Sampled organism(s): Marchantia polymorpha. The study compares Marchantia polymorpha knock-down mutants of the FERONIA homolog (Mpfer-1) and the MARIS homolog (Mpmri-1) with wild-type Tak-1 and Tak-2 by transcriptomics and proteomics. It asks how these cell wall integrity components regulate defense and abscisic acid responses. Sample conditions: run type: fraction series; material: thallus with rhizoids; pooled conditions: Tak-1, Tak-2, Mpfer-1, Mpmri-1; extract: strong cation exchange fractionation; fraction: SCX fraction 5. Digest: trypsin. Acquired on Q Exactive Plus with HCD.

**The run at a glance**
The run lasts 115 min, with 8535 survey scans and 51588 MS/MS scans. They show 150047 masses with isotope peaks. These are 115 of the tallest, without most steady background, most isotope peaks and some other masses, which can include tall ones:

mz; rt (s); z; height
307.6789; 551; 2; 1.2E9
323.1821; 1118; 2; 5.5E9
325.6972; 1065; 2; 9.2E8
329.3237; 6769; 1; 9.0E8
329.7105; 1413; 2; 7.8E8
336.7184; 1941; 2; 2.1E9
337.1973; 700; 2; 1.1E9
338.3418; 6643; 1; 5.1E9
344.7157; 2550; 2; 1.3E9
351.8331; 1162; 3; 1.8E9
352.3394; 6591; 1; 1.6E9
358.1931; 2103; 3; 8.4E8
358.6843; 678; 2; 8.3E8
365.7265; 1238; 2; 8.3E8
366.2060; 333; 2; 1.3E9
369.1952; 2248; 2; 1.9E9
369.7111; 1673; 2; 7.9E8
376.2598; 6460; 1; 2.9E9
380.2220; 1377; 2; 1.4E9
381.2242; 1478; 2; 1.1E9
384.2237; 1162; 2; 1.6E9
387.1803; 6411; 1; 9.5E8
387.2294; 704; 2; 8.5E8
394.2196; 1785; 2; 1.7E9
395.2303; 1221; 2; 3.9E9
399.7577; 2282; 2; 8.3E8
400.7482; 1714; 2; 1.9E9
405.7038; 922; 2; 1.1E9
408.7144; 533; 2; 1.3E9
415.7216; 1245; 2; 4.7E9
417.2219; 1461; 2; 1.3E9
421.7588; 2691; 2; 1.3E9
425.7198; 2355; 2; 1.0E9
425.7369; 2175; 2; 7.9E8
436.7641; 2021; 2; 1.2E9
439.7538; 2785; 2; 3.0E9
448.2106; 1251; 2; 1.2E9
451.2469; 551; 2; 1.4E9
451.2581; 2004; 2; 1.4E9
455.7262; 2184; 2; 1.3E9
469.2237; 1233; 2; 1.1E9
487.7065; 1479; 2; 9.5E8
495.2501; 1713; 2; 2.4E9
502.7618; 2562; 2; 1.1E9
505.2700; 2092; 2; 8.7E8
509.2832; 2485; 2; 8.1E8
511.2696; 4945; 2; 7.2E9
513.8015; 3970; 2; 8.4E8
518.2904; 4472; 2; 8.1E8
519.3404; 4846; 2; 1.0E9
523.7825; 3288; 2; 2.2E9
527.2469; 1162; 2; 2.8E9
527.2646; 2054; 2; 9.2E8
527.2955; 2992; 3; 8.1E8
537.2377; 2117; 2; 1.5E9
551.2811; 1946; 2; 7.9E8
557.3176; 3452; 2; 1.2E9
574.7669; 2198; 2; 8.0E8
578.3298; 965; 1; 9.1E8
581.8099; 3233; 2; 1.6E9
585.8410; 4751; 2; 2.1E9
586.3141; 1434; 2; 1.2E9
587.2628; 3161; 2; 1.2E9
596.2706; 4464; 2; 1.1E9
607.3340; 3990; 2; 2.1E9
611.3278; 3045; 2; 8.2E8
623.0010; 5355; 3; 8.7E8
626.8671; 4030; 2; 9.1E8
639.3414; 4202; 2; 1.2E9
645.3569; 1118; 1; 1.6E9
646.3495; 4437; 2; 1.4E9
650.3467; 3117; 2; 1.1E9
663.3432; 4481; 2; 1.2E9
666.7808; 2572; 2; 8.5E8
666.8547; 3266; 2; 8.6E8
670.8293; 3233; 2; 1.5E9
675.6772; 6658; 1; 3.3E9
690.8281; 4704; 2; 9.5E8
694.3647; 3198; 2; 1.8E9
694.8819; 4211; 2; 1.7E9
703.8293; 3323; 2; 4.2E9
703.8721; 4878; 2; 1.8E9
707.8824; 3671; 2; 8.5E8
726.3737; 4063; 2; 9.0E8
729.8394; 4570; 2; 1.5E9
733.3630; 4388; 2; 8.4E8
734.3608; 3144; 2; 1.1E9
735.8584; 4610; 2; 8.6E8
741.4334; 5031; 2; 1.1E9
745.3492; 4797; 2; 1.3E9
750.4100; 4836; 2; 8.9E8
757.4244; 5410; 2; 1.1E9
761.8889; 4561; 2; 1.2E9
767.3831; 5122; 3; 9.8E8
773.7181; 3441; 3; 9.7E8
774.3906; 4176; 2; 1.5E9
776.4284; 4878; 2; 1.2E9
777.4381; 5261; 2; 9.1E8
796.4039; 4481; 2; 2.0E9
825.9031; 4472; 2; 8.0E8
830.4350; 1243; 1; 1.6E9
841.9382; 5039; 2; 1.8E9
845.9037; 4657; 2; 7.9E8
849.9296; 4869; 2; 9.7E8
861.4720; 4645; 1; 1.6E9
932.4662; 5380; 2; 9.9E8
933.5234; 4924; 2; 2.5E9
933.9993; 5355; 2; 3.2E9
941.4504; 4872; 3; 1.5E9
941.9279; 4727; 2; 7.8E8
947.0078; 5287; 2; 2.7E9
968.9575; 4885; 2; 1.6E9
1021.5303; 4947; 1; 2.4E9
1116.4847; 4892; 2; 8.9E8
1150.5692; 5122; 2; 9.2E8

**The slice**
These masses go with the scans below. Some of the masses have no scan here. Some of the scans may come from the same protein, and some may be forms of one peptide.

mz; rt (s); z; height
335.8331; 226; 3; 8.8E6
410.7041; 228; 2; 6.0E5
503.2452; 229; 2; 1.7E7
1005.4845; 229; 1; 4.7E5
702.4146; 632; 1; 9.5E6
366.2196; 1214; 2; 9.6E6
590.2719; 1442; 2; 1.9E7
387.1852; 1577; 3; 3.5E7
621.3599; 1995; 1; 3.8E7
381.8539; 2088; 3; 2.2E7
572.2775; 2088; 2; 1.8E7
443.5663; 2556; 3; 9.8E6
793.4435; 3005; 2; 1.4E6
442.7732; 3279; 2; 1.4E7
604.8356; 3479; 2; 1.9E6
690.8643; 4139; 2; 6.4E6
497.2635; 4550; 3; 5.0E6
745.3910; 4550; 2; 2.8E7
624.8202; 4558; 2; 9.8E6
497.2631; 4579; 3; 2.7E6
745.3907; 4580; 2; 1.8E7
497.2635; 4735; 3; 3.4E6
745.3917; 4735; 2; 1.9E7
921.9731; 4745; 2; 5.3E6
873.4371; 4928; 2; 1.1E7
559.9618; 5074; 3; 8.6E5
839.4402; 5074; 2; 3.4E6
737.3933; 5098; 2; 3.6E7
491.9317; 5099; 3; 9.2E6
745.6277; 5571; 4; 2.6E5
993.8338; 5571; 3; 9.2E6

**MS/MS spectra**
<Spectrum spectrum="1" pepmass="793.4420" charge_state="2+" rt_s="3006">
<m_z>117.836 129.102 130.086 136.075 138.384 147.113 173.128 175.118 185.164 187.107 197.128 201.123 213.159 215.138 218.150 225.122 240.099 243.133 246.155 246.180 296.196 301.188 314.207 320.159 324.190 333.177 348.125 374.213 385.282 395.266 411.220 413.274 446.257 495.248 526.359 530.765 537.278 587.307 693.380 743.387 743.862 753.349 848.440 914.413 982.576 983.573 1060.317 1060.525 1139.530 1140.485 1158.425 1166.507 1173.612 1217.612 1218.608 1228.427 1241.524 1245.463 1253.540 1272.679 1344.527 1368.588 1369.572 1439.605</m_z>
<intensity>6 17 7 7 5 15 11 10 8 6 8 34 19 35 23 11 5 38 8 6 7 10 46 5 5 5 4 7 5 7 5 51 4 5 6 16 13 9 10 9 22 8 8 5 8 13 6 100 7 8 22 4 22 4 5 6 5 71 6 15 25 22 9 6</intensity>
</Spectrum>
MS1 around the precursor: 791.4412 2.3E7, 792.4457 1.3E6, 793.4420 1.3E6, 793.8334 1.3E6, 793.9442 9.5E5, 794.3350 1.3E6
Putative peptide: TVIVIPDTQSQEKK (0.90)
From: Cysteine synthase 1 (AXG93_3562s1020, A0A176WTG0)
Labelled peaks:
147.11,y(1)
848.44,y(7)
1060.53,y(9)
530.77,y(9)^2
1173.61,y(10)
587.31,y(10)^2
1272.68,y(11)
693.38,y(12)^2
201.12,b(2)
314.21,b(3)
413.27,b(4)
526.36,b(5)
129.10,y(1)-H2O
130.09,y(1)-NH3
296.20,b(3)-H2O
395.27,b(4)-H2O
173.13,a(2)
385.28,a(4)

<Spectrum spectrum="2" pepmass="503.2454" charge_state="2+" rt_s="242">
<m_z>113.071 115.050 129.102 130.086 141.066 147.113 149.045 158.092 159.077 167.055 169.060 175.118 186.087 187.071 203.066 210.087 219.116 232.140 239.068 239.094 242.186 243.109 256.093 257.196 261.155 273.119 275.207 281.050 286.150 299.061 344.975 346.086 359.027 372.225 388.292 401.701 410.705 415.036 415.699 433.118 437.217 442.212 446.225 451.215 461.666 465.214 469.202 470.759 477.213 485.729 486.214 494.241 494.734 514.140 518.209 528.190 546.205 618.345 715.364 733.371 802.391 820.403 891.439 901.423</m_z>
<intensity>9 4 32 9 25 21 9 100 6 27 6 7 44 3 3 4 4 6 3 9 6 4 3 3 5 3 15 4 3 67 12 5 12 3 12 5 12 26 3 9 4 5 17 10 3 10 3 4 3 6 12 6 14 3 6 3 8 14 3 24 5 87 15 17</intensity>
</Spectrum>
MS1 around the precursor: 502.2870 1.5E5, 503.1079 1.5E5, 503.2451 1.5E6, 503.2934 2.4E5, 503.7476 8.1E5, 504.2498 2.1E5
Putative peptide: NASDDDLKK (0.99)
From: J domain-containing protein (AXG93_1550s1170, A0A176WRH1)
Labelled peaks:
147.11,y(1)
275.21,y(2)
388.29,y(3)
618.35,y(5)
733.37,y(6)
820.40,y(7)
410.71,y(7)^2
891.44,y(8)
446.23,y(8)^2
186.09,b(2)
273.12,b(3)
129.10,y(1)-H2O
130.09,y(1)-NH3
257.20,y(2)-H2O
715.36,y(6)-H2O
802.39,y(7)-H2O
401.70,y(7)-H2O^2
437.22,y(8)-H2O^2
169.06,b(2)-NH3
256.09,b(3)-NH3
158.09,a(2)
494.24,precursor-H2O^2
494.73,precursor-NH3^2
141.07,int. AS-H2O
159.08,int. AS
203.07,int. SD
242.19,int. LK
346.09,int. DDD
433.12,int. SDDD

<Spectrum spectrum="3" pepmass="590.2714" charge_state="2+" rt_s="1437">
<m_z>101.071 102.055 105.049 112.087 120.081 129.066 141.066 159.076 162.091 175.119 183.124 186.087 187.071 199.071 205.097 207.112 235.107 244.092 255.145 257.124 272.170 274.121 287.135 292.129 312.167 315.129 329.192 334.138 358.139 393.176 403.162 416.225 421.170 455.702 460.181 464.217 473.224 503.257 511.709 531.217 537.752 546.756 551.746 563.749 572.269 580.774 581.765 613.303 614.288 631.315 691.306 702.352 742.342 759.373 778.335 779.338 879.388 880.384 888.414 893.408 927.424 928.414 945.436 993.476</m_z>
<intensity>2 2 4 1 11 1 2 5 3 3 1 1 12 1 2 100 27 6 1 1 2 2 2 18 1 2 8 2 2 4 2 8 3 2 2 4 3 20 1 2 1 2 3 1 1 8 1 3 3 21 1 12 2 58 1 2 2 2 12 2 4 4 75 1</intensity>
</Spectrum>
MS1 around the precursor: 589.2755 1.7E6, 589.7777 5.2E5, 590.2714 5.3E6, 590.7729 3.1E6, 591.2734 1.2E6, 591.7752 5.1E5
Putative peptide: SFGEGAQSSGPR (0.99)
From: J domain-containing protein (AXG93_1550s1170, A0A176WRH1)
Labelled peaks:
175.12,y(1)
272.17,y(2)
329.19,y(3)
416.23,y(4)
503.26,y(5)
631.32,y(6)
702.35,y(7)
759.37,y(8)
888.41,y(9)
945.44,y(10)
473.22,y(10)^2
546.76,y(11)^2
235.11,b(2)
292.13,b(3)
421.17,b(4)
255.15,y(2)-NH3
312.17,y(3)-NH3
613.30,y(6)-H2O
614.29,y(6)-NH3
742.34,y(8)-NH3
927.42,y(10)-H2O
928.41,y(10)-NH3
464.22,y(10)-H2O^2
537.75,y(11)-H2O^2
274.12,b(3)-H2O
403.16,b(4)-H2O
460.18,b(5)-H2O
531.22,b(6)-H2O
207.11,a(2)
393.18,a(4)
581.77,precursor-NH3^2
129.07,int. GA
159.08,int. GE-CO
187.07,int. GE
205.10,int. FG
244.09,int. GEG
257.12,int. GAQ
287.14,int. AQS
315.13,int. GEGA
334.14,int. FGE
101.07,imm Q
102.06,imm E
112.09,imm R-NH3
120.08,imm F

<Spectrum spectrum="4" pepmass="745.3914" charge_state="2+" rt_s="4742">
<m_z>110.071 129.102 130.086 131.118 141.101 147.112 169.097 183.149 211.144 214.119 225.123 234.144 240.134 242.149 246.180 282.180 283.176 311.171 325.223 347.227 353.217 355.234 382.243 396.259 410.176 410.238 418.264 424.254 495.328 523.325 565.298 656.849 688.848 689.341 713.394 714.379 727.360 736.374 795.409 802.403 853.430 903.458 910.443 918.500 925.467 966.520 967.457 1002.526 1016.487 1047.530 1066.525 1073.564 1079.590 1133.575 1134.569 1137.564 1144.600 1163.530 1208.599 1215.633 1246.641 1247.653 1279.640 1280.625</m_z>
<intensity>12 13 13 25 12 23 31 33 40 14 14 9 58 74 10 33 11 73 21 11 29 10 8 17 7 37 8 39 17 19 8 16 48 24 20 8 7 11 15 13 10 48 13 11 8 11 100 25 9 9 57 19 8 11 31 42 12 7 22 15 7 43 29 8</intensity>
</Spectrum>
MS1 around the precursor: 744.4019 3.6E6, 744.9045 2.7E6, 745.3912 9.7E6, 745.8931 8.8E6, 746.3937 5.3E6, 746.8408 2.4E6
Putative peptide: LPAAAVGDMVM[Oxidation]ATVK (0.95)
From: 60S ribosomal protein L23 (AXG93_2891s1450, A0A176WLT4)
Labelled peaks:
147.11,y(1)
246.18,y(2)
347.23,y(3)
418.26,y(4)
565.30,y(5)
795.41,y(7)
910.44,y(8)
967.46,y(9)
1066.53,y(10)
1137.56,y(11)
1208.60,y(12)
1279.64,y(13)
688.85,y(14)^2
211.14,b(2)
282.18,b(3)
353.22,b(4)
424.25,b(5)
523.33,b(6)
925.47,b(10)
129.10,y(1)-H2O
130.09,y(1)-NH3
903.46,y(9)-CH4SO
1002.53,y(10)-CH4SO
1073.56,y(11)-CH4SO
1144.60,y(12)-CH4SO
1215.63,y(13)-CH4SO
656.85,y(14)-CH4SO^2
183.15,a(2)
325.22,a(4)
396.26,a(5)
495.33,a(6)
713.39,precursor-CH4SO^2
736.37,precursor-H2O^2
141.10,int. PA-CO
169.10,int. PA
214.12,int. AAA
240.13,int. PAA
242.15,int. AAV
311.17,int. PAAA
410.24,int. PAAAV

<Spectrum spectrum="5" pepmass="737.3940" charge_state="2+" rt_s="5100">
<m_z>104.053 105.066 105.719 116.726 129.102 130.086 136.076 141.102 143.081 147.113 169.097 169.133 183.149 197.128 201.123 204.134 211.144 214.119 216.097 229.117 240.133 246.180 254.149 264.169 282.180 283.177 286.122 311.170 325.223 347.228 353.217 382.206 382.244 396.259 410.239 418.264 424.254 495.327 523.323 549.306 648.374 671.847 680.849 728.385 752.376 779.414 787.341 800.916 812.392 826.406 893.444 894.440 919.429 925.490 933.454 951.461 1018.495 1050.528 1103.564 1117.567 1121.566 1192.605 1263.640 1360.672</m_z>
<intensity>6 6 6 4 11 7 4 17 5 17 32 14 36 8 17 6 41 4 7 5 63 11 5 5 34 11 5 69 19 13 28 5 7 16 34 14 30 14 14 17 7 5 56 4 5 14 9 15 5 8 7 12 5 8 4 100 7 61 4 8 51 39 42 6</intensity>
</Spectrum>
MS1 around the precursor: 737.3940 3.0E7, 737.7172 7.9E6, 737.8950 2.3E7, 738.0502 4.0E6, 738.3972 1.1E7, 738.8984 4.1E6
Compared with scan 4, the neutral mass is about 15.99 Da lighter. Shared peaks include scan 4's b(3), b(4), b(5), b(6), y(1), y(2), y(3) and y(4). Shifted by that mass: that scan's y(5) to 549.31, y(7) to 779.41, y(8) to 894.44, y(9) to 951.46, y(10) to 1050.53.
Putative peptide: LPAAAVGDMVMATVK (0.99)
From: 60S ribosomal protein L23 (AXG93_2891s1450, A0A176WLT4)
Labelled peaks:
147.11,y(1)
246.18,y(2)
347.23,y(3)
418.26,y(4)
549.31,y(5)
648.37,y(6)
779.41,y(7)
894.44,y(8)
951.46,y(9)
1050.53,y(10)
1121.57,y(11)
1192.61,y(12)
1263.64,y(13)
680.85,y(14)^2
211.14,b(2)
282.18,b(3)
353.22,b(4)
424.25,b(5)
523.32,b(6)
826.41,b(9)
129.10,y(1)-H2O
130.09,y(1)-NH3
933.45,y(9)-H2O
1103.56,y(11)-H2O
671.85,y(14)-H2O^2
264.17,b(3)-H2O
183.15,a(2)
325.22,a(4)
396.26,a(5)
495.33,a(6)
728.39,precursor-H2O^2
141.10,int. PA-CO
143.08,int. AA
169.10,int. PA
201.12,int. TV
214.12,int. AAA
240.13,int. PAA
311.17,int. PAAA
410.24,int. PAAAV
104.05,imm M

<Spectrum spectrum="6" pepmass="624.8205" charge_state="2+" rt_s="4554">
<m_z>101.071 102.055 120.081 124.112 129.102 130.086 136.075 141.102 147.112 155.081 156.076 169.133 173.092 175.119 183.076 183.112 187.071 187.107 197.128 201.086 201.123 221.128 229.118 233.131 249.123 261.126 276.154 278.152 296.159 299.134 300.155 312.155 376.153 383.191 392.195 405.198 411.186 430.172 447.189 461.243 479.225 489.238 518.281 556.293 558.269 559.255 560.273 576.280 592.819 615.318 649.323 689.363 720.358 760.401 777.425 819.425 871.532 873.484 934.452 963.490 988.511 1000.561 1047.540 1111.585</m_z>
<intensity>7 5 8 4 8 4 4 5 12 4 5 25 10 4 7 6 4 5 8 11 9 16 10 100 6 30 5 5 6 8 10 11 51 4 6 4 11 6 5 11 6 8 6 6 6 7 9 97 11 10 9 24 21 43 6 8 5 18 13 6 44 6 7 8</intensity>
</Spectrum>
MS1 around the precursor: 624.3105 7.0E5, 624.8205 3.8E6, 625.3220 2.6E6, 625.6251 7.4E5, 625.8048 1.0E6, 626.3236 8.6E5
Putative peptide: M[Oxidation]IDIALPSNMK (0.99)
From: persulfide dioxygenase (Mp_1g25920, A0AAF6AUB9)
Labelled peaks:
147.11,y(1)
278.15,y(2)
392.20,y(3)
479.23,y(4)
576.28,y(5)
689.36,y(6)
760.40,y(7)
873.48,y(8)
988.51,y(9)
261.13,b(2)
376.15,b(3)
489.24,b(4)
560.27,b(5)
129.10,y(1)-H2O
130.09,y(1)-NH3
558.27,y(5)-H2O
559.26,y(5)-NH3
197.13,b(2)-CH4SO
312.16,b(3)-CH4SO
233.13,a(2)
461.24,a(4)
592.82,precursor-CH4SO^2
201.12,int. ID-CO
229.12,int. ID
299.13,int. PSN
300.16,int. DIA
430.17,int. PSNM

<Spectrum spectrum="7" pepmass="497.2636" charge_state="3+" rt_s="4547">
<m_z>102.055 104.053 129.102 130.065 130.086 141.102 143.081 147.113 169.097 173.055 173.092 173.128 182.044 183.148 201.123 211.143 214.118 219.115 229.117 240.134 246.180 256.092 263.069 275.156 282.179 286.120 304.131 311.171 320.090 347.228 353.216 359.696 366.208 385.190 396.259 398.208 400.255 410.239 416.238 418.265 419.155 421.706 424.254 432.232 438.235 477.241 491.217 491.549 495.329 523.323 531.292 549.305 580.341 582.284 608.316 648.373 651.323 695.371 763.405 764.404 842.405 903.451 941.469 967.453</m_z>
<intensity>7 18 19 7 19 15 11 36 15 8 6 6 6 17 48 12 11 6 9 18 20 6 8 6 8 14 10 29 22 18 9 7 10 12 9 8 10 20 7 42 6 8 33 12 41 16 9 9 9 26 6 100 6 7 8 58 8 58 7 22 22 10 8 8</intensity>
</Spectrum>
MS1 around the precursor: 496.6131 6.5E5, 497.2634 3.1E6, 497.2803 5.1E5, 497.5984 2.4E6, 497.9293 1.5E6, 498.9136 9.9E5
The same neutral mass as scan 4, in a different charge state, but 3 min earlier. A modification may sit on another residue here, which would move the fragments between the two sites. Recurring here: that scan's b(4), b(5), b(6), y(1), y(2), y(3), y(4) and y(9).
Putative peptide: LPAAAVGDM[Oxidation]VMATVK (0.98)
From: 60S ribosomal protein L23 (AXG93_2891s1450, A0A176WLT4)
Labelled peaks:
147.11,y(1)
246.18,y(2)
347.23,y(3)
418.27,y(4)
549.31,y(5)
275.16,y(5)^2
648.37,y(6)
398.21,y(7)^2
967.45,y(9)
211.14,b(2)
282.18,b(3)
353.22,b(4)
424.25,b(5)
523.32,b(6)
580.34,b(7)
695.37,b(8)
842.41,b(9)
941.47,b(10)
129.10,y(1)-H2O
130.09,y(1)-NH3
400.26,y(4)-H2O
201.12,y(4)-NH3^2
531.29,y(5)-H2O
366.21,y(7)-CH4SO^2
183.15,a(2)
396.26,a(5)
495.33,a(6)
141.10,int. PA-CO
143.08,int. AA
169.10,int. PA
173.06,int. GD
173.09,int. AT
214.12,int. AAA
240.13,int. PAA
263.07,int. DM[Oxidation]
286.12,int. MAT-H2O
304.13,int. MAT
311.17,int. PAAA
320.09,int. GDM[Oxidation]
410.24,int. PAAAV
419.16,int. VGDM[Oxidation]
104.05,imm M

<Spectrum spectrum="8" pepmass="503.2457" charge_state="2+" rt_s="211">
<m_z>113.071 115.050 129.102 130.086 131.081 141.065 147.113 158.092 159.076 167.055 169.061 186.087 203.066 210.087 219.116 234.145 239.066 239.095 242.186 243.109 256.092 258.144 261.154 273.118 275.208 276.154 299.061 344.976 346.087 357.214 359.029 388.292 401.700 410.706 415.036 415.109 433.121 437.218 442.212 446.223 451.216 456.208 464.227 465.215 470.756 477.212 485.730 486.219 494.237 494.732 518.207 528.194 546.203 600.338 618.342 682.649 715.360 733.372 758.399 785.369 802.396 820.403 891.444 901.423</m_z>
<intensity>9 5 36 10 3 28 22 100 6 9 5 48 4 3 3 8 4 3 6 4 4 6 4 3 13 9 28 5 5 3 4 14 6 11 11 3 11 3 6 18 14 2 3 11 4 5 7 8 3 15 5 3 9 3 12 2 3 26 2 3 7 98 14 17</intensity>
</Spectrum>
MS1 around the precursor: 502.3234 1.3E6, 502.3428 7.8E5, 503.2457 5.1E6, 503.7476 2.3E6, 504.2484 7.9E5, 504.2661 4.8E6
The same precursor as scan 2. The peaks in common include that scan's y(2), y(3), y(5), y(6), y(7), y(7)^2, y(8) and y(8)^2.
Putative peptide: NASDDDLKK (0.99)
From: J domain-containing protein (AXG93_1550s1170, A0A176WRH1)
Labelled peaks:
147.11,y(1)
275.21,y(2)
388.29,y(3)
618.34,y(5)
733.37,y(6)
820.40,y(7)
410.71,y(7)^2
891.44,y(8)
446.22,y(8)^2
186.09,b(2)
273.12,b(3)
129.10,y(1)-H2O
130.09,y(1)-NH3
600.34,y(5)-H2O
715.36,y(6)-H2O
802.40,y(7)-H2O
401.70,y(7)-H2O^2
437.22,y(8)-H2O^2
169.06,b(2)-NH3
256.09,b(3)-NH3
158.09,a(2)
494.24,precursor-H2O^2
494.73,precursor-NH3^2
131.08,int. AS-CO
141.07,int. AS-H2O
159.08,int. AS
203.07,int. SD
242.19,int. LK
346.09,int. DDD
357.21,int. DLK
433.12,int. SDDD

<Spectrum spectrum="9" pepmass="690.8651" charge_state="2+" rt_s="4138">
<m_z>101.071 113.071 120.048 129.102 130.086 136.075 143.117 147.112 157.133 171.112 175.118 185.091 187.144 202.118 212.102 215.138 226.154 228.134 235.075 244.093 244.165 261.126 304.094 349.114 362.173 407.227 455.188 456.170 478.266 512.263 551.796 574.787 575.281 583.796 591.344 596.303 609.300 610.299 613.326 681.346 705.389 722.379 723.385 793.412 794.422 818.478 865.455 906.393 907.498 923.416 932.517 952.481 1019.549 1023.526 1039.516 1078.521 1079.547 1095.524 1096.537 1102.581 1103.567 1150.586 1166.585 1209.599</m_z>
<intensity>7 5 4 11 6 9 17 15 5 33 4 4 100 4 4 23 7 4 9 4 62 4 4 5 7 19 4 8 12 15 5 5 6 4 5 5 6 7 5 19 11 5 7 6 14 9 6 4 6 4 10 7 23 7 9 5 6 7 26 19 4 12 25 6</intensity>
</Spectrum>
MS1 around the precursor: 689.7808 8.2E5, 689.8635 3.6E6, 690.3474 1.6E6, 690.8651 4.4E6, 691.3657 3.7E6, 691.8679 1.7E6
Putative peptide: TIM[Oxidation]SNLNLAYPK (0.99)
From: persulfide dioxygenase (Mp_1g25920, A0AAF6AUB9)
Labelled peaks:
147.11,y(1)
244.17,y(2)
407.23,y(3)
478.27,y(4)
591.34,y(5)
705.39,y(6)
818.48,y(7)
932.52,y(8)
1019.55,y(9)
1166.59,y(10)
583.80,y(10)^2
215.14,b(2)
362.17,b(3)
129.10,y(1)-H2O
130.09,y(1)-NH3
226.15,y(2)-H2O
1102.58,y(10)-CH4SO
551.80,y(10)-CH4SO^2
574.79,y(10)-H2O^2
575.28,y(10)-NH3^2
187.14,a(2)
228.13,int. NL
235.08,int. M[Oxidation]S
261.13,int. IM[Oxidation]
349.11,int. M[Oxidation]SN
136.08,imm Y

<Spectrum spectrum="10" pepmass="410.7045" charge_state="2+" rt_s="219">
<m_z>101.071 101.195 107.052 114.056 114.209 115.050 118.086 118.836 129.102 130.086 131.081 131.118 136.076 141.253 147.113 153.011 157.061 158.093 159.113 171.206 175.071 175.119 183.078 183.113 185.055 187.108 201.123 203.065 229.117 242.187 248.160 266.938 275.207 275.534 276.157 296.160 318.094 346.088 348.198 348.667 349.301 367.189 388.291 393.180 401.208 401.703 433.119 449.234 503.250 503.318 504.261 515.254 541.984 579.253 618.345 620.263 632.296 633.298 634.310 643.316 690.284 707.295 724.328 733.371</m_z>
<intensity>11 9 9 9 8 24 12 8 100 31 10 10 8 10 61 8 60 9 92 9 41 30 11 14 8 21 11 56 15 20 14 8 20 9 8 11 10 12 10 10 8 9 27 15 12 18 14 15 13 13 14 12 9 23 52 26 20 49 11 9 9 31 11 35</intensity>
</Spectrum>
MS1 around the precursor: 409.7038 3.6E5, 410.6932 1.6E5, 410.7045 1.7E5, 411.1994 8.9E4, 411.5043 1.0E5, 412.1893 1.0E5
Relative to scan 2, the neutral mass is about 185.08 Da lighter. The two peak together, so the shorter may have broken off the longer in the ion source. Recurring here: scan 2's y(1), y(2), y(3), y(5) and y(6).
Putative peptide: SDDDLKK (0.99)
From: J domain-containing protein (AXG93_1550s1170, A0A176WRH1)
Labelled peaks:
147.11,y(1)
275.21,y(2)
388.29,y(3)
503.32,y(4)
618.35,y(5)
733.37,y(6)
367.19,y(6)^2
203.07,b(2)
318.09,b(3)
433.12,b(4)
129.10,y(1)-H2O
130.09,y(1)-NH3
185.06,b(2)-H2O
175.07,a(2)
401.70,precursor-H2O^2
346.09,int. DDD

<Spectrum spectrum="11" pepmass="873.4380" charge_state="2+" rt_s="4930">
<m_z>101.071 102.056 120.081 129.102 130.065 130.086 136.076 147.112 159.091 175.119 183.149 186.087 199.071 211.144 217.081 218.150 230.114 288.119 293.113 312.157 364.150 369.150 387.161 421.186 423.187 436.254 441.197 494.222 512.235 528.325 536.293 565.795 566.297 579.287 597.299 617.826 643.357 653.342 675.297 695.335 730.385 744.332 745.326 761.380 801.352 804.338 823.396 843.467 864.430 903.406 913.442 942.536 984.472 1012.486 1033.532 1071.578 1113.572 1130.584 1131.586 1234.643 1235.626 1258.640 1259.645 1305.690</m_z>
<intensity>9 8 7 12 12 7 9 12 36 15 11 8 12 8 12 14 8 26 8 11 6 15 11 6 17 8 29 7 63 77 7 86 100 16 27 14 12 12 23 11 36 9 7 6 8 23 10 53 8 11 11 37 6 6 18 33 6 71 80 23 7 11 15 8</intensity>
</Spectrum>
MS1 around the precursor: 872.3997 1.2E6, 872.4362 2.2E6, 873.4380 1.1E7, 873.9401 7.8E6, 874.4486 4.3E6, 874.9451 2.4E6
Putative peptide: [Gln->pyro-Glu]-QISEAYEVLSDPQKR (0.99)
From: J domain-containing protein (AXG93_1550s1170, A0A176WRH1)
Labelled peaks:
175.12,y(1)
528.33,y(4)
643.36,y(5)
730.39,y(6)
843.47,y(7)
942.54,y(8)
1071.58,y(9)
536.29,y(9)^2
1234.64,y(10)
617.83,y(10)^2
1305.69,y(11)
653.34,y(11)^2
761.38,y(13)^2
312.16,b(3)
441.20,b(4)
512.24,b(5)
675.30,b(6)
804.34,b(7)
903.41,b(8)
423.19,b(4)-H2O
494.22,b(5)-H2O
864.43,precursor-H2O^2
199.07,int. SE-H2O
217.08,int. SE
288.12,int. SEA
293.11,int. YE
364.15,int. EAY
101.07,imm Q
102.06,imm E
136.08,imm Y

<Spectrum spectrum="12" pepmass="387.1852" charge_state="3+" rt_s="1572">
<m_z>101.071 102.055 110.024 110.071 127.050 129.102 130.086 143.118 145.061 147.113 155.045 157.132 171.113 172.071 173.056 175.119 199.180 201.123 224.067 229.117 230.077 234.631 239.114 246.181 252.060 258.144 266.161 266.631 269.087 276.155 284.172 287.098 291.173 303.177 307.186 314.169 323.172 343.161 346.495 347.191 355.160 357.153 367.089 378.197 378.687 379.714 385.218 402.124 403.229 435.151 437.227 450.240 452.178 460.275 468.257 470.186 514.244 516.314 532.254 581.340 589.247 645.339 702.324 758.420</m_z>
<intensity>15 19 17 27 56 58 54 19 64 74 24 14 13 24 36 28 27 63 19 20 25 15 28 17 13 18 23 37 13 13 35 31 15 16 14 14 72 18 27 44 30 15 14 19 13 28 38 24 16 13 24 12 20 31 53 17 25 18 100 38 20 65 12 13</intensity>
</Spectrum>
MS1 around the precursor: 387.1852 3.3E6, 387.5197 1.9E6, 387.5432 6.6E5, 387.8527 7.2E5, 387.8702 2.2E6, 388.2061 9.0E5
Putative peptide: DGNDLIM[Oxidation]THK (0.99)
From: J domain-containing protein (AXG93_1550s1170, A0A176WRH1)
Labelled peaks:
147.11,y(1)
284.17,y(2)
385.22,y(3)
532.25,y(4)
266.63,y(4)^2
645.34,y(5)
323.17,y(5)^2
758.42,y(6)
379.71,y(6)^2
437.23,y(7)^2
173.06,b(2)
287.10,b(3)
402.12,b(4)
129.10,y(1)-H2O
130.09,y(1)-NH3
266.16,y(2)-H2O
468.26,y(4)-CH4SO
514.24,y(4)-H2O
234.63,y(4)-CH4SO^2
581.34,y(5)-CH4SO
291.17,y(5)-CH4SO^2
314.17,y(5)-H2O^2
155.05,b(2)-H2O
269.09,b(3)-H2O
145.06,a(2)
172.07,int. GN
201.12,int. DL-CO
229.12,int. DL
230.08,int. ND
239.11,int. TH
343.16,int. NDL
110.07,imm H

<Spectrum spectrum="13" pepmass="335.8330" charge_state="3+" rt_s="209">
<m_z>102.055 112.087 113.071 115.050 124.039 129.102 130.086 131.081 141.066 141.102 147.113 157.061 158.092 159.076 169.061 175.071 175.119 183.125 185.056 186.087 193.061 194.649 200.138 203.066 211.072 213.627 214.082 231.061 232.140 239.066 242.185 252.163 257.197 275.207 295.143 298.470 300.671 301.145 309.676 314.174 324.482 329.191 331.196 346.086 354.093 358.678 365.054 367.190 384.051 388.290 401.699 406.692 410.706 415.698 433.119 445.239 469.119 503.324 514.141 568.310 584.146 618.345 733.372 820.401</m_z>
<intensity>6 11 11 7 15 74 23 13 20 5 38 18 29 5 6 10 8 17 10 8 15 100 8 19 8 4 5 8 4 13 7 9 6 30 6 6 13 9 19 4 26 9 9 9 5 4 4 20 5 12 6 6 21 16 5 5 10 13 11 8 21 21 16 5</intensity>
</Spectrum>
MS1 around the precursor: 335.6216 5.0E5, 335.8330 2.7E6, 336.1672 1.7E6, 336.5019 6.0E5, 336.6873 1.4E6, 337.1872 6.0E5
Same neutral mass as scan 8, in a different charge state and at about the same time. The peaks in common include that scan's b(2), y(1), y(2), y(3), y(5), y(6), y(7) and y(7)^2.
Putative peptide: NASDDDLKK (0.99)
From: J domain-containing protein (AXG93_1550s1170, A0A176WRH1)
Labelled peaks:
147.11,y(1)
275.21,y(2)
388.29,y(3)
194.65,y(3)^2
252.16,y(4)^2
618.35,y(5)
309.68,y(5)^2
733.37,y(6)
367.19,y(6)^2
820.40,y(7)
410.71,y(7)^2
186.09,b(2)
129.10,y(1)-H2O
130.09,y(1)-NH3
257.20,y(2)-H2O
300.67,y(5)-H2O^2
358.68,y(6)-NH3^2
401.70,y(7)-H2O^2
169.06,b(2)-NH3
158.09,a(2)
131.08,int. AS-CO
141.07,int. AS-H2O
159.08,int. AS
175.07,int. SD-CO
185.06,int. SD-H2O
203.07,int. SD
231.06,int. DD
242.19,int. LK
346.09,int. DDD
433.12,int. SDDD

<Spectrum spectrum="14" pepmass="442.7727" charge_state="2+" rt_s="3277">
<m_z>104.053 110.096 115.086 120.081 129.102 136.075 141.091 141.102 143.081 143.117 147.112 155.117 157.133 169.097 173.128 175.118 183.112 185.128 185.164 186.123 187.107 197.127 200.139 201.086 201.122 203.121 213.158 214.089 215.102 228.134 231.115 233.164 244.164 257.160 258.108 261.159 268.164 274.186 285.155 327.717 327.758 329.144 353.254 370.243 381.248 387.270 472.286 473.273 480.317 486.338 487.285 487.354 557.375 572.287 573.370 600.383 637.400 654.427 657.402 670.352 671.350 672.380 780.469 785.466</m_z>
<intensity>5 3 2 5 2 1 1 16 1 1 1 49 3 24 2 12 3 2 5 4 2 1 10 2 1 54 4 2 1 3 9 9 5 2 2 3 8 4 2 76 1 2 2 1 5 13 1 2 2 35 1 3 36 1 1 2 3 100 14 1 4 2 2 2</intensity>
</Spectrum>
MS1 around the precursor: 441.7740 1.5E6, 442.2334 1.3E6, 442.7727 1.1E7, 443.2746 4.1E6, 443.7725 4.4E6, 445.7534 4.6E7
Putative peptide: VMPAVIVR (0.99)
From: 60S ribosomal protein L23 (AXG93_2891s1450, A0A176WLT4)
Labelled peaks:
175.12,y(1)
274.19,y(2)
387.27,y(3)
486.34,y(4)
557.38,y(5)
654.43,y(6)
327.72,y(6)^2
785.47,y(7)
231.12,b(2)
257.16,y(2)-NH3
370.24,y(3)-NH3
637.40,y(6)-NH3
203.12,a(2)
141.10,int. PA-CO
169.10,int. PA
185.16,int. VI-CO
213.16,int. VI
268.16,int. PAV
381.25,int. PAVI
480.32,int. PAVIV
104.05,imm M

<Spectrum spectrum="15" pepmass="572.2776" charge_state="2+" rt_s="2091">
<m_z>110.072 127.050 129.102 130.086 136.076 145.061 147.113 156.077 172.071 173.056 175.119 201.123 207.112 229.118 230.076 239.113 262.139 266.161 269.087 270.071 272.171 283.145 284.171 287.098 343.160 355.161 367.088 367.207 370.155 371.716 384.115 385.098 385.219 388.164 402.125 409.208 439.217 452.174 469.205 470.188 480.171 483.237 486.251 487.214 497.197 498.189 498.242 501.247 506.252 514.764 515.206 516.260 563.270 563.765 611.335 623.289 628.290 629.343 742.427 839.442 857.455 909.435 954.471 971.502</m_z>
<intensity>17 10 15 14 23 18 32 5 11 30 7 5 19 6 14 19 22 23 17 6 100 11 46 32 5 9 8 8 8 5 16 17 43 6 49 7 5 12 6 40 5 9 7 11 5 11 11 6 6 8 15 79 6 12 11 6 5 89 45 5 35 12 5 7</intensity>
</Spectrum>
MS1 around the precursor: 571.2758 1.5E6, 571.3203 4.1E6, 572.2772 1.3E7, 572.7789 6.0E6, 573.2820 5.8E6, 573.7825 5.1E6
Compared with scan 12, the neutral mass is about 15.99 Da lighter. Shared peaks include that scan's b(2), b(3), b(4), y(1), y(2) and y(3). Shifted by that mass, divided by the ion's charge: that scan's y(4) to 516.26, y(5) to 629.34, y(6) to 742.43, y(6)^2 to 371.72.
Putative peptide: DGNDLIMTHK (0.99)
From: J domain-containing protein (AXG93_1550s1170, A0A176WRH1)
Labelled peaks:
147.11,y(1)
284.17,y(2)
385.22,y(3)
516.26,y(4)
629.34,y(5)
742.43,y(6)
371.72,y(6)^2
857.46,y(7)
971.50,y(8)
486.25,y(8)^2
514.76,y(9)^2
173.06,b(2)
287.10,b(3)
402.13,b(4)
515.21,b(5)
628.29,b(6)
129.10,y(1)-H2O
130.09,y(1)-NH3
266.16,y(2)-H2O
367.21,y(3)-H2O
611.34,y(5)-H2O
839.44,y(7)-H2O
954.47,y(8)-NH3
506.25,y(9)-NH3^2
269.09,b(3)-H2O
270.07,b(3)-NH3
384.12,b(4)-H2O
385.10,b(4)-NH3
497.20,b(5)-H2O
145.06,a(2)
487.21,a(5)
563.27,precursor-H2O^2
563.77,precursor-NH3^2
172.07,int. GN
201.12,int. DL-CO
229.12,int. DL
230.08,int. ND
239.11,int. TH
343.16,int. NDL
370.16,int. MTH
483.24,int. IMTH
110.07,imm H

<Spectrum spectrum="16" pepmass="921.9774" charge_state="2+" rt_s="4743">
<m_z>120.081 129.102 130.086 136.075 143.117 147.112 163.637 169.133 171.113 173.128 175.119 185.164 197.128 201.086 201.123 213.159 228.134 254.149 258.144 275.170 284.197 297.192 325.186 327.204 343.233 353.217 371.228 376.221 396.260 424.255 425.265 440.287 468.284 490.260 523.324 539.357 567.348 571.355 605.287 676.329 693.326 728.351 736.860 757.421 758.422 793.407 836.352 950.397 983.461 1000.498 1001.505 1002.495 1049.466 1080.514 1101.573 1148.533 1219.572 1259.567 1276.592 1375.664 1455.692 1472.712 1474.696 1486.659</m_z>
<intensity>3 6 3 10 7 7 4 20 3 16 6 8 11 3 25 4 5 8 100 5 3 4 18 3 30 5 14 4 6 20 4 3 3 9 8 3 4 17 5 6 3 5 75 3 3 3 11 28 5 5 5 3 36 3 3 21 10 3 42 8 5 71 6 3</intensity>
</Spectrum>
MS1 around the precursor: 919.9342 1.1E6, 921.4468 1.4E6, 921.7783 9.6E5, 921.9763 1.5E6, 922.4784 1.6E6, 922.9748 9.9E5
Putative peptide: SLGLPVGAVVNC[Carbamidomethyl]ADNTGAK (0.99)
From: 60S ribosomal protein L23 (AXG93_2891s1450, A0A176WLT4)
Labelled peaks:
147.11,y(1)
275.17,y(3)
376.22,y(4)
490.26,y(5)
605.29,y(6)
676.33,y(7)
836.35,y(8)
950.40,y(9)
1049.47,y(10)
1148.53,y(11)
1219.57,y(12)
1276.59,y(13)
1375.66,y(14)
1472.71,y(15)
736.86,y(15)^2
793.41,y(16)^2
201.12,b(2)
258.14,b(3)
371.23,b(4)
468.28,b(5)
567.35,b(6)
129.10,y(1)-H2O
130.09,y(1)-NH3
1259.57,y(13)-NH3
1455.69,y(15)-NH3
728.35,y(15)-NH3^2
353.22,b(4)-H2O
173.13,a(2)
343.23,a(4)
440.29,a(5)
539.36,a(6)
143.12,int. LG-CO
169.13,int. PV-CO
171.11,int. LG
197.13,int. PV
228.13,int. VGA
254.15,int. PVG
284.20,int. LGL
325.19,int. PVGA
327.20,int. VGAV
424.26,int. PVGAV
523.32,int. PVGAVV

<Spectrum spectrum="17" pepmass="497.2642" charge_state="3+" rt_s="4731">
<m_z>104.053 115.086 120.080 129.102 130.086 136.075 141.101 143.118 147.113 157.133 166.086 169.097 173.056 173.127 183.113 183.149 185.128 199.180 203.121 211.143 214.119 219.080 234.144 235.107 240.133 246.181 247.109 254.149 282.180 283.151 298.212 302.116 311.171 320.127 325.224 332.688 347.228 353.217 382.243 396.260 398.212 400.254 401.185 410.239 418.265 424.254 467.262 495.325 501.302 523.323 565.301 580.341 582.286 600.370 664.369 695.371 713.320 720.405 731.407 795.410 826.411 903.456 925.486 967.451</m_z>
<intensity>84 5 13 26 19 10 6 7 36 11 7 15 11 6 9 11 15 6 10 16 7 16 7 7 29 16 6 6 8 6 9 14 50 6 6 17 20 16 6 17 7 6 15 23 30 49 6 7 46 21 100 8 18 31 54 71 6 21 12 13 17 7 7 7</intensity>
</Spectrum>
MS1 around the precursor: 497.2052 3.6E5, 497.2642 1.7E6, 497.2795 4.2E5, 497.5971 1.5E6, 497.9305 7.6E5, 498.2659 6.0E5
Same precursor as scan 7, but 3 min later. A modification may sit on another residue here, which would move the fragments between the two sites. Shared peaks include scan 7's b(7), b(8), y(1), y(2), y(3), y(4), y(7)^2 and y(9).
Putative peptide: LPAAAVGDMVM[Oxidation]ATVK (0.98)
From: 60S ribosomal protein L23 (AXG93_2891s1450, A0A176WLT4)
Labelled peaks:
147.11,y(1)
246.18,y(2)
347.23,y(3)
418.27,y(4)
565.30,y(5)
283.15,y(5)^2
664.37,y(6)
332.69,y(6)^2
795.41,y(7)
398.21,y(7)^2
967.45,y(9)
211.14,b(2)
282.18,b(3)
353.22,b(4)
424.25,b(5)
523.32,b(6)
580.34,b(7)
695.37,b(8)
826.41,b(9)
925.49,b(10)
129.10,y(1)-H2O
130.09,y(1)-NH3
400.25,y(4)-H2O
501.30,y(5)-CH4SO
600.37,y(6)-CH4SO
731.41,y(7)-CH4SO
903.46,y(9)-CH4SO
183.15,a(2)
325.22,a(4)
396.26,a(5)
495.33,a(6)
141.10,int. PA-CO
169.10,int. PA
173.06,int. GD
214.12,int. AAA
219.08,int. M[Oxidation]A
240.13,int. PAA
247.11,int. VM[Oxidation]
302.12,int. M[Oxidation]AT-H2O
311.17,int. PAAA
320.13,int. M[Oxidation]AT
410.24,int. PAAAV
467.26,int. PAAAVG
104.05,imm M

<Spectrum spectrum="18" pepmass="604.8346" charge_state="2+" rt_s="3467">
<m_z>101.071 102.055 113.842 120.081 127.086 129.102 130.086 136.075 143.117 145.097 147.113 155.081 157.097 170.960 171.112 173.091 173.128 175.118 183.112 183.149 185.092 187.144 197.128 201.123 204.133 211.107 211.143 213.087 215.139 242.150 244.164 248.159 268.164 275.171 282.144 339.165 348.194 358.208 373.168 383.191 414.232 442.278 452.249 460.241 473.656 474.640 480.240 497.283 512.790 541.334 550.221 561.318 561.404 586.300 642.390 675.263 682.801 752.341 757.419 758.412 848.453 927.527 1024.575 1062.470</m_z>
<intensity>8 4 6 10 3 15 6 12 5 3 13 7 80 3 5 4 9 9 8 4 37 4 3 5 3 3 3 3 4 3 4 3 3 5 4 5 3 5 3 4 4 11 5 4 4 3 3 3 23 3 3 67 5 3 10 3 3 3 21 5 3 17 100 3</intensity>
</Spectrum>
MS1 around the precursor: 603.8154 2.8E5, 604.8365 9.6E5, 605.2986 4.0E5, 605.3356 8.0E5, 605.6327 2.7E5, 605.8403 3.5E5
Putative peptide: SPPGIDTVPAVR (0.99)
From: Isopentenyl phosphate kinase (MARPO_0180s0007, A0A2R6W205)
Labelled peaks:
175.12,y(1)
442.28,y(4)
642.39,y(6)
757.42,y(7)
927.53,y(9)
1024.58,y(10)
512.79,y(10)^2
561.32,y(11)^2
185.09,b(2)
282.14,b(3)
339.17,b(4)
452.25,b(5)
157.10,a(2)
127.09,int. PG-CO
143.12,int. GI-CO
155.08,int. PG
171.11,int. GI
173.13,int. TV-CO
183.11,int. TV-H2O
197.13,int. VP
201.12,int. TV
268.16,int. PGI
383.19,int. PGID
480.24,int. PPGID

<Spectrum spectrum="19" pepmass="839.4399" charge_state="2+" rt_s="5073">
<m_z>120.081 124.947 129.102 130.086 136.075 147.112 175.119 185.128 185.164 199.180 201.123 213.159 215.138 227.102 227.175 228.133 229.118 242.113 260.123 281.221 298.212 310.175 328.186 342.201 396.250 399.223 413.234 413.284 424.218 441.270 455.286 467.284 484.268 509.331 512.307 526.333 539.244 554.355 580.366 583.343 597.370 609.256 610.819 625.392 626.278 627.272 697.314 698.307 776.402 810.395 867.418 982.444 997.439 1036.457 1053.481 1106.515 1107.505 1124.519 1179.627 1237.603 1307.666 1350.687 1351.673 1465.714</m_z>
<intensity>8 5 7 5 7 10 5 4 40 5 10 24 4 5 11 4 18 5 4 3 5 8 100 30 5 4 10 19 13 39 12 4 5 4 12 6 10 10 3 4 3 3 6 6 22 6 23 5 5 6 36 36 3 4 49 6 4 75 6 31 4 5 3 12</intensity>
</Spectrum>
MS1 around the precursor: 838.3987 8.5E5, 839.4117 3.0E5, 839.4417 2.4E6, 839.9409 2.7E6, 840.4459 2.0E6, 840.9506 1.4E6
Putative peptide: LVDLLAADGLASDNYK (0.99)
From: ARID domain-containing protein (Mp_6g01030, A0AAF6BM92)
Labelled peaks:
147.11,y(1)
310.18,y(2)
424.22,y(3)
539.24,y(4)
626.28,y(5)
697.31,y(6)
810.40,y(7)
867.42,y(8)
982.44,y(9)
1053.48,y(10)
1124.52,y(11)
1237.60,y(12)
1350.69,y(13)
1465.71,y(14)
213.16,b(2)
328.19,b(3)
441.27,b(4)
554.36,b(5)
625.39,b(6)
129.10,y(1)-H2O
130.09,y(1)-NH3
609.26,y(5)-NH3
1036.46,y(10)-NH3
1106.52,y(11)-H2O
1351.67,b(14)-NH3
185.16,a(2)
185.13,int. LA
199.18,int. LL-CO
201.12,int. DL-CO
227.18,int. LL
229.12,int. DL
298.21,int. LLA
342.20,int. DLL
136.08,imm Y

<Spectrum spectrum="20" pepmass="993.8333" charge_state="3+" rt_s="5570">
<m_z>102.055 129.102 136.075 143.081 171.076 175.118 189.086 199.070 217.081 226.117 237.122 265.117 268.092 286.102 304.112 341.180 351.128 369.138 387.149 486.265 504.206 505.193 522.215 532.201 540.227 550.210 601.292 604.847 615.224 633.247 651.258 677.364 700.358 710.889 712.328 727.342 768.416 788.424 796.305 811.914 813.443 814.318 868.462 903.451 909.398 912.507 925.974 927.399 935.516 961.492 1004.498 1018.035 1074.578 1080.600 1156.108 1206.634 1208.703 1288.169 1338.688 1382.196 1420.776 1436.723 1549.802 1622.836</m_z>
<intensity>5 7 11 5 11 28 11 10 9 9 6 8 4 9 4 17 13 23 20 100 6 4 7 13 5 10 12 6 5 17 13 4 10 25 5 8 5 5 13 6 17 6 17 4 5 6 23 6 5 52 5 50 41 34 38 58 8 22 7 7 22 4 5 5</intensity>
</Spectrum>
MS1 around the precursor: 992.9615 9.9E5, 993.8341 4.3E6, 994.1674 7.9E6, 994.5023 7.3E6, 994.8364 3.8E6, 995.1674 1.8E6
Putative peptide: ESSTYTYLLADLSDPDKPAVLVDPVDR (0.99)
From: persulfide dioxygenase (Mp_1g25920, A0AAF6AUB9)
Labelled peaks:
175.12,y(1)
486.27,y(4)
601.29,y(5)
700.36,y(6)
813.44,y(7)
912.51,y(8)
1080.60,y(10)
1208.70,y(11)
604.85,y(11)^2
1420.78,y(13)
710.89,y(13)^2
1622.84,y(15)
811.91,y(15)^2
868.46,y(16)^2
925.97,y(17)^2
961.49,y(18)^2
1018.04,y(19)^2
1074.58,y(20)^2
1156.11,y(21)^2
1206.63,y(22)^2
1288.17,y(23)^2
1338.69,y(24)^2
1382.20,y(25)^2
217.08,b(2)
304.11,b(3)
199.07,b(2)-H2O
286.10,b(3)-H2O
387.15,b(4)-H2O
550.21,b(5)-H2O
651.26,b(6)-H2O
814.32,b(7)-H2O
927.40,b(8)-H2O
102.06,a(1)
189.09,a(2)
237.12,int. TY-CO
265.12,int. TY
341.18,int. PDK
136.08,imm Y

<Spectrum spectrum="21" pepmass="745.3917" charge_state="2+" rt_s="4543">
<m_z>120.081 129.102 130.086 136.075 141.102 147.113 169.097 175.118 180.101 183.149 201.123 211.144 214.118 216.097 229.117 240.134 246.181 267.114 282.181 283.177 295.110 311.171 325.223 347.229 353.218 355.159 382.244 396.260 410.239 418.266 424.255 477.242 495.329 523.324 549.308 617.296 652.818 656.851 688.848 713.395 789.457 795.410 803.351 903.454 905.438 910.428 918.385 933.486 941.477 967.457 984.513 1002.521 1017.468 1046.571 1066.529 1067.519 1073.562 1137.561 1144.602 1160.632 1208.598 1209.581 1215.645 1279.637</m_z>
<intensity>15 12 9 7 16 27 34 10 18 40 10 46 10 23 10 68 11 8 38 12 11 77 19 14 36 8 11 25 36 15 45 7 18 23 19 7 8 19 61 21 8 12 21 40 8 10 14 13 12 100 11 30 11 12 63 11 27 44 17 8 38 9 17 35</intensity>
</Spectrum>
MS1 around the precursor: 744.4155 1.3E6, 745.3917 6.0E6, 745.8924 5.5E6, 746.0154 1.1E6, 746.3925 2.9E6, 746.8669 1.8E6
The same neutral mass as scan 7, in a different charge state and at about the same time. The peaks in common include scan 7's b(6), b(10), y(1), y(2), y(3), y(4), y(5) and y(9).
Putative peptide: LPAAAVGDM[Oxidation]VMATVK (0.98)
From: 60S ribosomal protein L23 (AXG93_2891s1450, A0A176WLT4)
Labelled peaks:
147.11,y(1)
246.18,y(2)
347.23,y(3)
418.27,y(4)
549.31,y(5)
795.41,y(7)
910.43,y(8)
967.46,y(9)
1066.53,y(10)
1137.56,y(11)
1208.60,y(12)
1279.64,y(13)
688.85,y(14)^2
211.14,b(2)
282.18,b(3)
353.22,b(4)
424.26,b(5)
523.32,b(6)
941.48,b(10)
129.10,y(1)-H2O
130.09,y(1)-NH3
903.45,y(9)-CH4SO
1002.52,y(10)-CH4SO
1073.56,y(11)-CH4SO
1144.60,y(12)-CH4SO
1215.65,y(13)-CH4SO
656.85,y(14)-CH4SO^2
183.15,a(2)
325.22,a(4)
396.26,a(5)
495.33,a(6)
713.40,precursor-CH4SO^2
141.10,int. PA-CO
169.10,int. PA
201.12,int. TV
214.12,int. AAA
240.13,int. PAA
311.17,int. PAAA
410.24,int. PAAAV

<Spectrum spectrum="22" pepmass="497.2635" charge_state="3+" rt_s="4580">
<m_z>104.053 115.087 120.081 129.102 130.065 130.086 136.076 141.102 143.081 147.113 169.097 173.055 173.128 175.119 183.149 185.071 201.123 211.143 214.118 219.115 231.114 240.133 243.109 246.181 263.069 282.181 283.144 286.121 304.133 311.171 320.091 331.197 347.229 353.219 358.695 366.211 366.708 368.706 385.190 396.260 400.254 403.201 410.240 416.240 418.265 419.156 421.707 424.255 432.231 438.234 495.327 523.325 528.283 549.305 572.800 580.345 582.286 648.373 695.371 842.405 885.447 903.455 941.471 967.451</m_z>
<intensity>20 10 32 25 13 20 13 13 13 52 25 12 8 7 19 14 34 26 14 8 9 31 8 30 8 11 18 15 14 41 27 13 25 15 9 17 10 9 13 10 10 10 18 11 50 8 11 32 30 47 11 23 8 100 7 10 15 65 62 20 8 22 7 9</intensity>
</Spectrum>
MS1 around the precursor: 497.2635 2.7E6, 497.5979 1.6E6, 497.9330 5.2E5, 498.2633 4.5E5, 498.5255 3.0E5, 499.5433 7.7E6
Same neutral mass as scan 21, in a different charge state. Recurring here: that scan's b(6), b(10), y(1), y(2), y(3), y(4), y(5) and y(9).
Putative peptide: LPAAAVGDM[Oxidation]VMATVK (0.98)
From: 60S ribosomal protein L23 (AXG93_2891s1450, A0A176WLT4)
Labelled peaks:
147.11,y(1)
246.18,y(2)
347.23,y(3)
418.27,y(4)
549.31,y(5)
648.37,y(6)
967.45,y(9)
211.14,b(2)
282.18,b(3)
353.22,b(4)
424.26,b(5)
523.33,b(6)
580.35,b(7)
695.37,b(8)
842.41,b(9)
941.47,b(10)
129.10,y(1)-H2O
130.09,y(1)-NH3
400.25,y(4)-H2O
201.12,y(4)-NH3^2
903.46,y(9)-CH4SO
183.15,a(2)
396.26,a(5)
495.33,a(6)
115.09,int. AA-CO
141.10,int. PA-CO
143.08,int. AA
169.10,int. PA
173.06,int. GD
214.12,int. AAA
231.11,int. VM
240.13,int. PAA
263.07,int. DM[Oxidation]
286.12,int. MAT-H2O
304.13,int. MAT
311.17,int. PAAA
320.09,int. GDM[Oxidation]
403.20,int. VMAT
410.24,int. PAAAV
419.16,int. VGDM[Oxidation]
104.05,imm M

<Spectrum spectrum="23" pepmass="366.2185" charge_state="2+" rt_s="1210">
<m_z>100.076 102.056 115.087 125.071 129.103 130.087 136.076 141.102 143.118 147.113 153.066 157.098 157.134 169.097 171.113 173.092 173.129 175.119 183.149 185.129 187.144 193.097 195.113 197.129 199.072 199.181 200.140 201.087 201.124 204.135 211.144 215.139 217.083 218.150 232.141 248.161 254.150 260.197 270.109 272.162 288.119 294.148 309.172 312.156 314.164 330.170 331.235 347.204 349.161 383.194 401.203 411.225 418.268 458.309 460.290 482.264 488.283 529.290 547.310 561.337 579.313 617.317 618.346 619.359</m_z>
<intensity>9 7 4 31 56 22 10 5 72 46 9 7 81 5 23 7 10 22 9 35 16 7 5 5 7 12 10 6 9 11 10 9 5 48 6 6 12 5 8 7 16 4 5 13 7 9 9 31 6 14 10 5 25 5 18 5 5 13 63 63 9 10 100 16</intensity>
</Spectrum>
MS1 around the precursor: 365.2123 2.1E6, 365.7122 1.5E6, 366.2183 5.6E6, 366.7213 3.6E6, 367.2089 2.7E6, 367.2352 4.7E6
Putative peptide: LAESIAK (0.98)
From: Cysteine synthase 1 (AXG93_3562s1020, A0A176WTG0)
Labelled peaks:
147.11,y(1)
218.15,y(2)
331.24,y(3)
418.27,y(4)
547.31,y(5)
618.35,y(6)
185.13,b(2)
401.20,b(4)
129.10,y(1)-H2O
130.09,y(1)-NH3
200.14,y(2)-H2O
201.12,y(2)-NH3
383.19,b(4)-H2O
157.13,a(2)
173.09,int. AE-CO
199.07,int. ES-H2O
201.09,int. AE
217.08,int. ES
254.15,int. SIA-H2O
270.11,int. AES-H2O
272.16,int. SIA
288.12,int. AES
102.06,imm E

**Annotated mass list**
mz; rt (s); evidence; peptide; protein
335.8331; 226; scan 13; NASDDDLKK; J domain-containing protein (A0A176WRH1)
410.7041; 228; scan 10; SDDDLKK; J domain-containing protein (A0A176WRH1)
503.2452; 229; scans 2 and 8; NASDDDLKK; J domain-containing protein (A0A176WRH1)
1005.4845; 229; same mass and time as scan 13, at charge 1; NASDDDLKK; J domain-containing protein (A0A176WRH1)
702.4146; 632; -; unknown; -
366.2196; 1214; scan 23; LAESIAK; Cysteine synthase 1 (A0A176WTG0)
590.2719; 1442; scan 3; SFGEGAQSSGPR; J domain-containing protein (A0A176WRH1)
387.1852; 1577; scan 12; DGNDLIM[Oxidation]THK; J domain-containing protein (A0A176WRH1)
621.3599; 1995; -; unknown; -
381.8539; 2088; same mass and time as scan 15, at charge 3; DGNDLIMTHK; J domain-containing protein (A0A176WRH1)
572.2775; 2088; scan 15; DGNDLIMTHK; J domain-containing protein (A0A176WRH1)
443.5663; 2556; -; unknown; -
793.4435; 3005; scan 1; TVIVIPDTQSQEKK; Cysteine synthase 1 (A0A176WTG0)
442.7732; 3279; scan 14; VMPAVIVR; 60S ribosomal protein L23 (A0A176WLT4)
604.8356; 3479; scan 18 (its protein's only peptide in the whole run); SPPGIDTVPAVR; Isopentenyl phosphate kinase (A0A2R6W205) (rests on one peptide)
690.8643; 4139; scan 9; TIM[Oxidation]SNLNLAYPK; persulfide dioxygenase (A0AAF6AUB9)
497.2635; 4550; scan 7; LPAAAVGDM[Oxidation]VMATVK; 60S ribosomal protein L23 (A0A176WLT4)
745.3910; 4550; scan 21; LPAAAVGDM[Oxidation]VMATVK; 60S ribosomal protein L23 (A0A176WLT4)
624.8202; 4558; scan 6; M[Oxidation]IDIALPSNMK; persulfide dioxygenase (A0AAF6AUB9)
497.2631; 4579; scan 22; LPAAAVGDM[Oxidation]VMATVK; 60S ribosomal protein L23 (A0A176WLT4)
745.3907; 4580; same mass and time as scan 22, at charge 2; LPAAAVGDM[Oxidation]VMATVK; 60S ribosomal protein L23 (A0A176WLT4)
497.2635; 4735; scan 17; LPAAAVGDMVM[Oxidation]ATVK; 60S ribosomal protein L23 (A0A176WLT4)
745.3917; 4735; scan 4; LPAAAVGDMVM[Oxidation]ATVK; 60S ribosomal protein L23 (A0A176WLT4)
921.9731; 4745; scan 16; SLGLPVGAVVNC[Carbamidomethyl]ADNTGAK; 60S ribosomal protein L23 (A0A176WLT4)
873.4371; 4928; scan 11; [Gln->pyro-Glu]-QISEAYEVLSDPQKR; J domain-containing protein (A0A176WRH1)
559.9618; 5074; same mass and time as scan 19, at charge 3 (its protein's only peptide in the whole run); LVDLLAADGLASDNYK; ARID domain-containing protein (A0AAF6BM92) (rests on one peptide)
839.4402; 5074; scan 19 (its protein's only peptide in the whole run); LVDLLAADGLASDNYK; ARID domain-containing protein (A0AAF6BM92) (rests on one peptide)
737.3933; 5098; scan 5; LPAAAVGDMVMATVK; 60S ribosomal protein L23 (A0A176WLT4)
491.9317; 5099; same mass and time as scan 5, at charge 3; LPAAAVGDMVMATVK; 60S ribosomal protein L23 (A0A176WLT4)
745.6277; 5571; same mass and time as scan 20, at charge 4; ESSTYTYLLADLSDPDKPAVLVDPVDR; persulfide dioxygenase (A0AAF6AUB9)
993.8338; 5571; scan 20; ESSTYTYLLADLSDPDKPAVLVDPVDR; persulfide dioxygenase (A0AAF6AUB9)

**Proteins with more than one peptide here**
- Scans 1 and 23: 2 peptides of Cysteine synthase 1 (AXG93_3562s1020, A0A176WTG0). These scans cover residues 140-153 and 184-190 of its 445 residues.
- Scans 2, 3, 8, 10, 11, 12, 13 and 15: 5 peptides of J domain-containing protein (AXG93_1550s1170, A0A176WRH1). These scans cover residues 223-231, 258-272, 361-372 and 462-471 of its 554 residues.
- Scans 4, 5, 7, 14, 16, 17, 21 and 22: 3 peptides of 60S ribosomal protein L23 (AXG93_2891s1450, A0A176WLT4). These scans cover residues 73-91, 108-122 and 132-139 of its 196 residues.
- Scans 6, 9 and 20: 3 peptides of persulfide dioxygenase (Mp_1g25920, A0AAF6AUB9). These scans cover residues 100-126 and 300-322 of its 337 residues.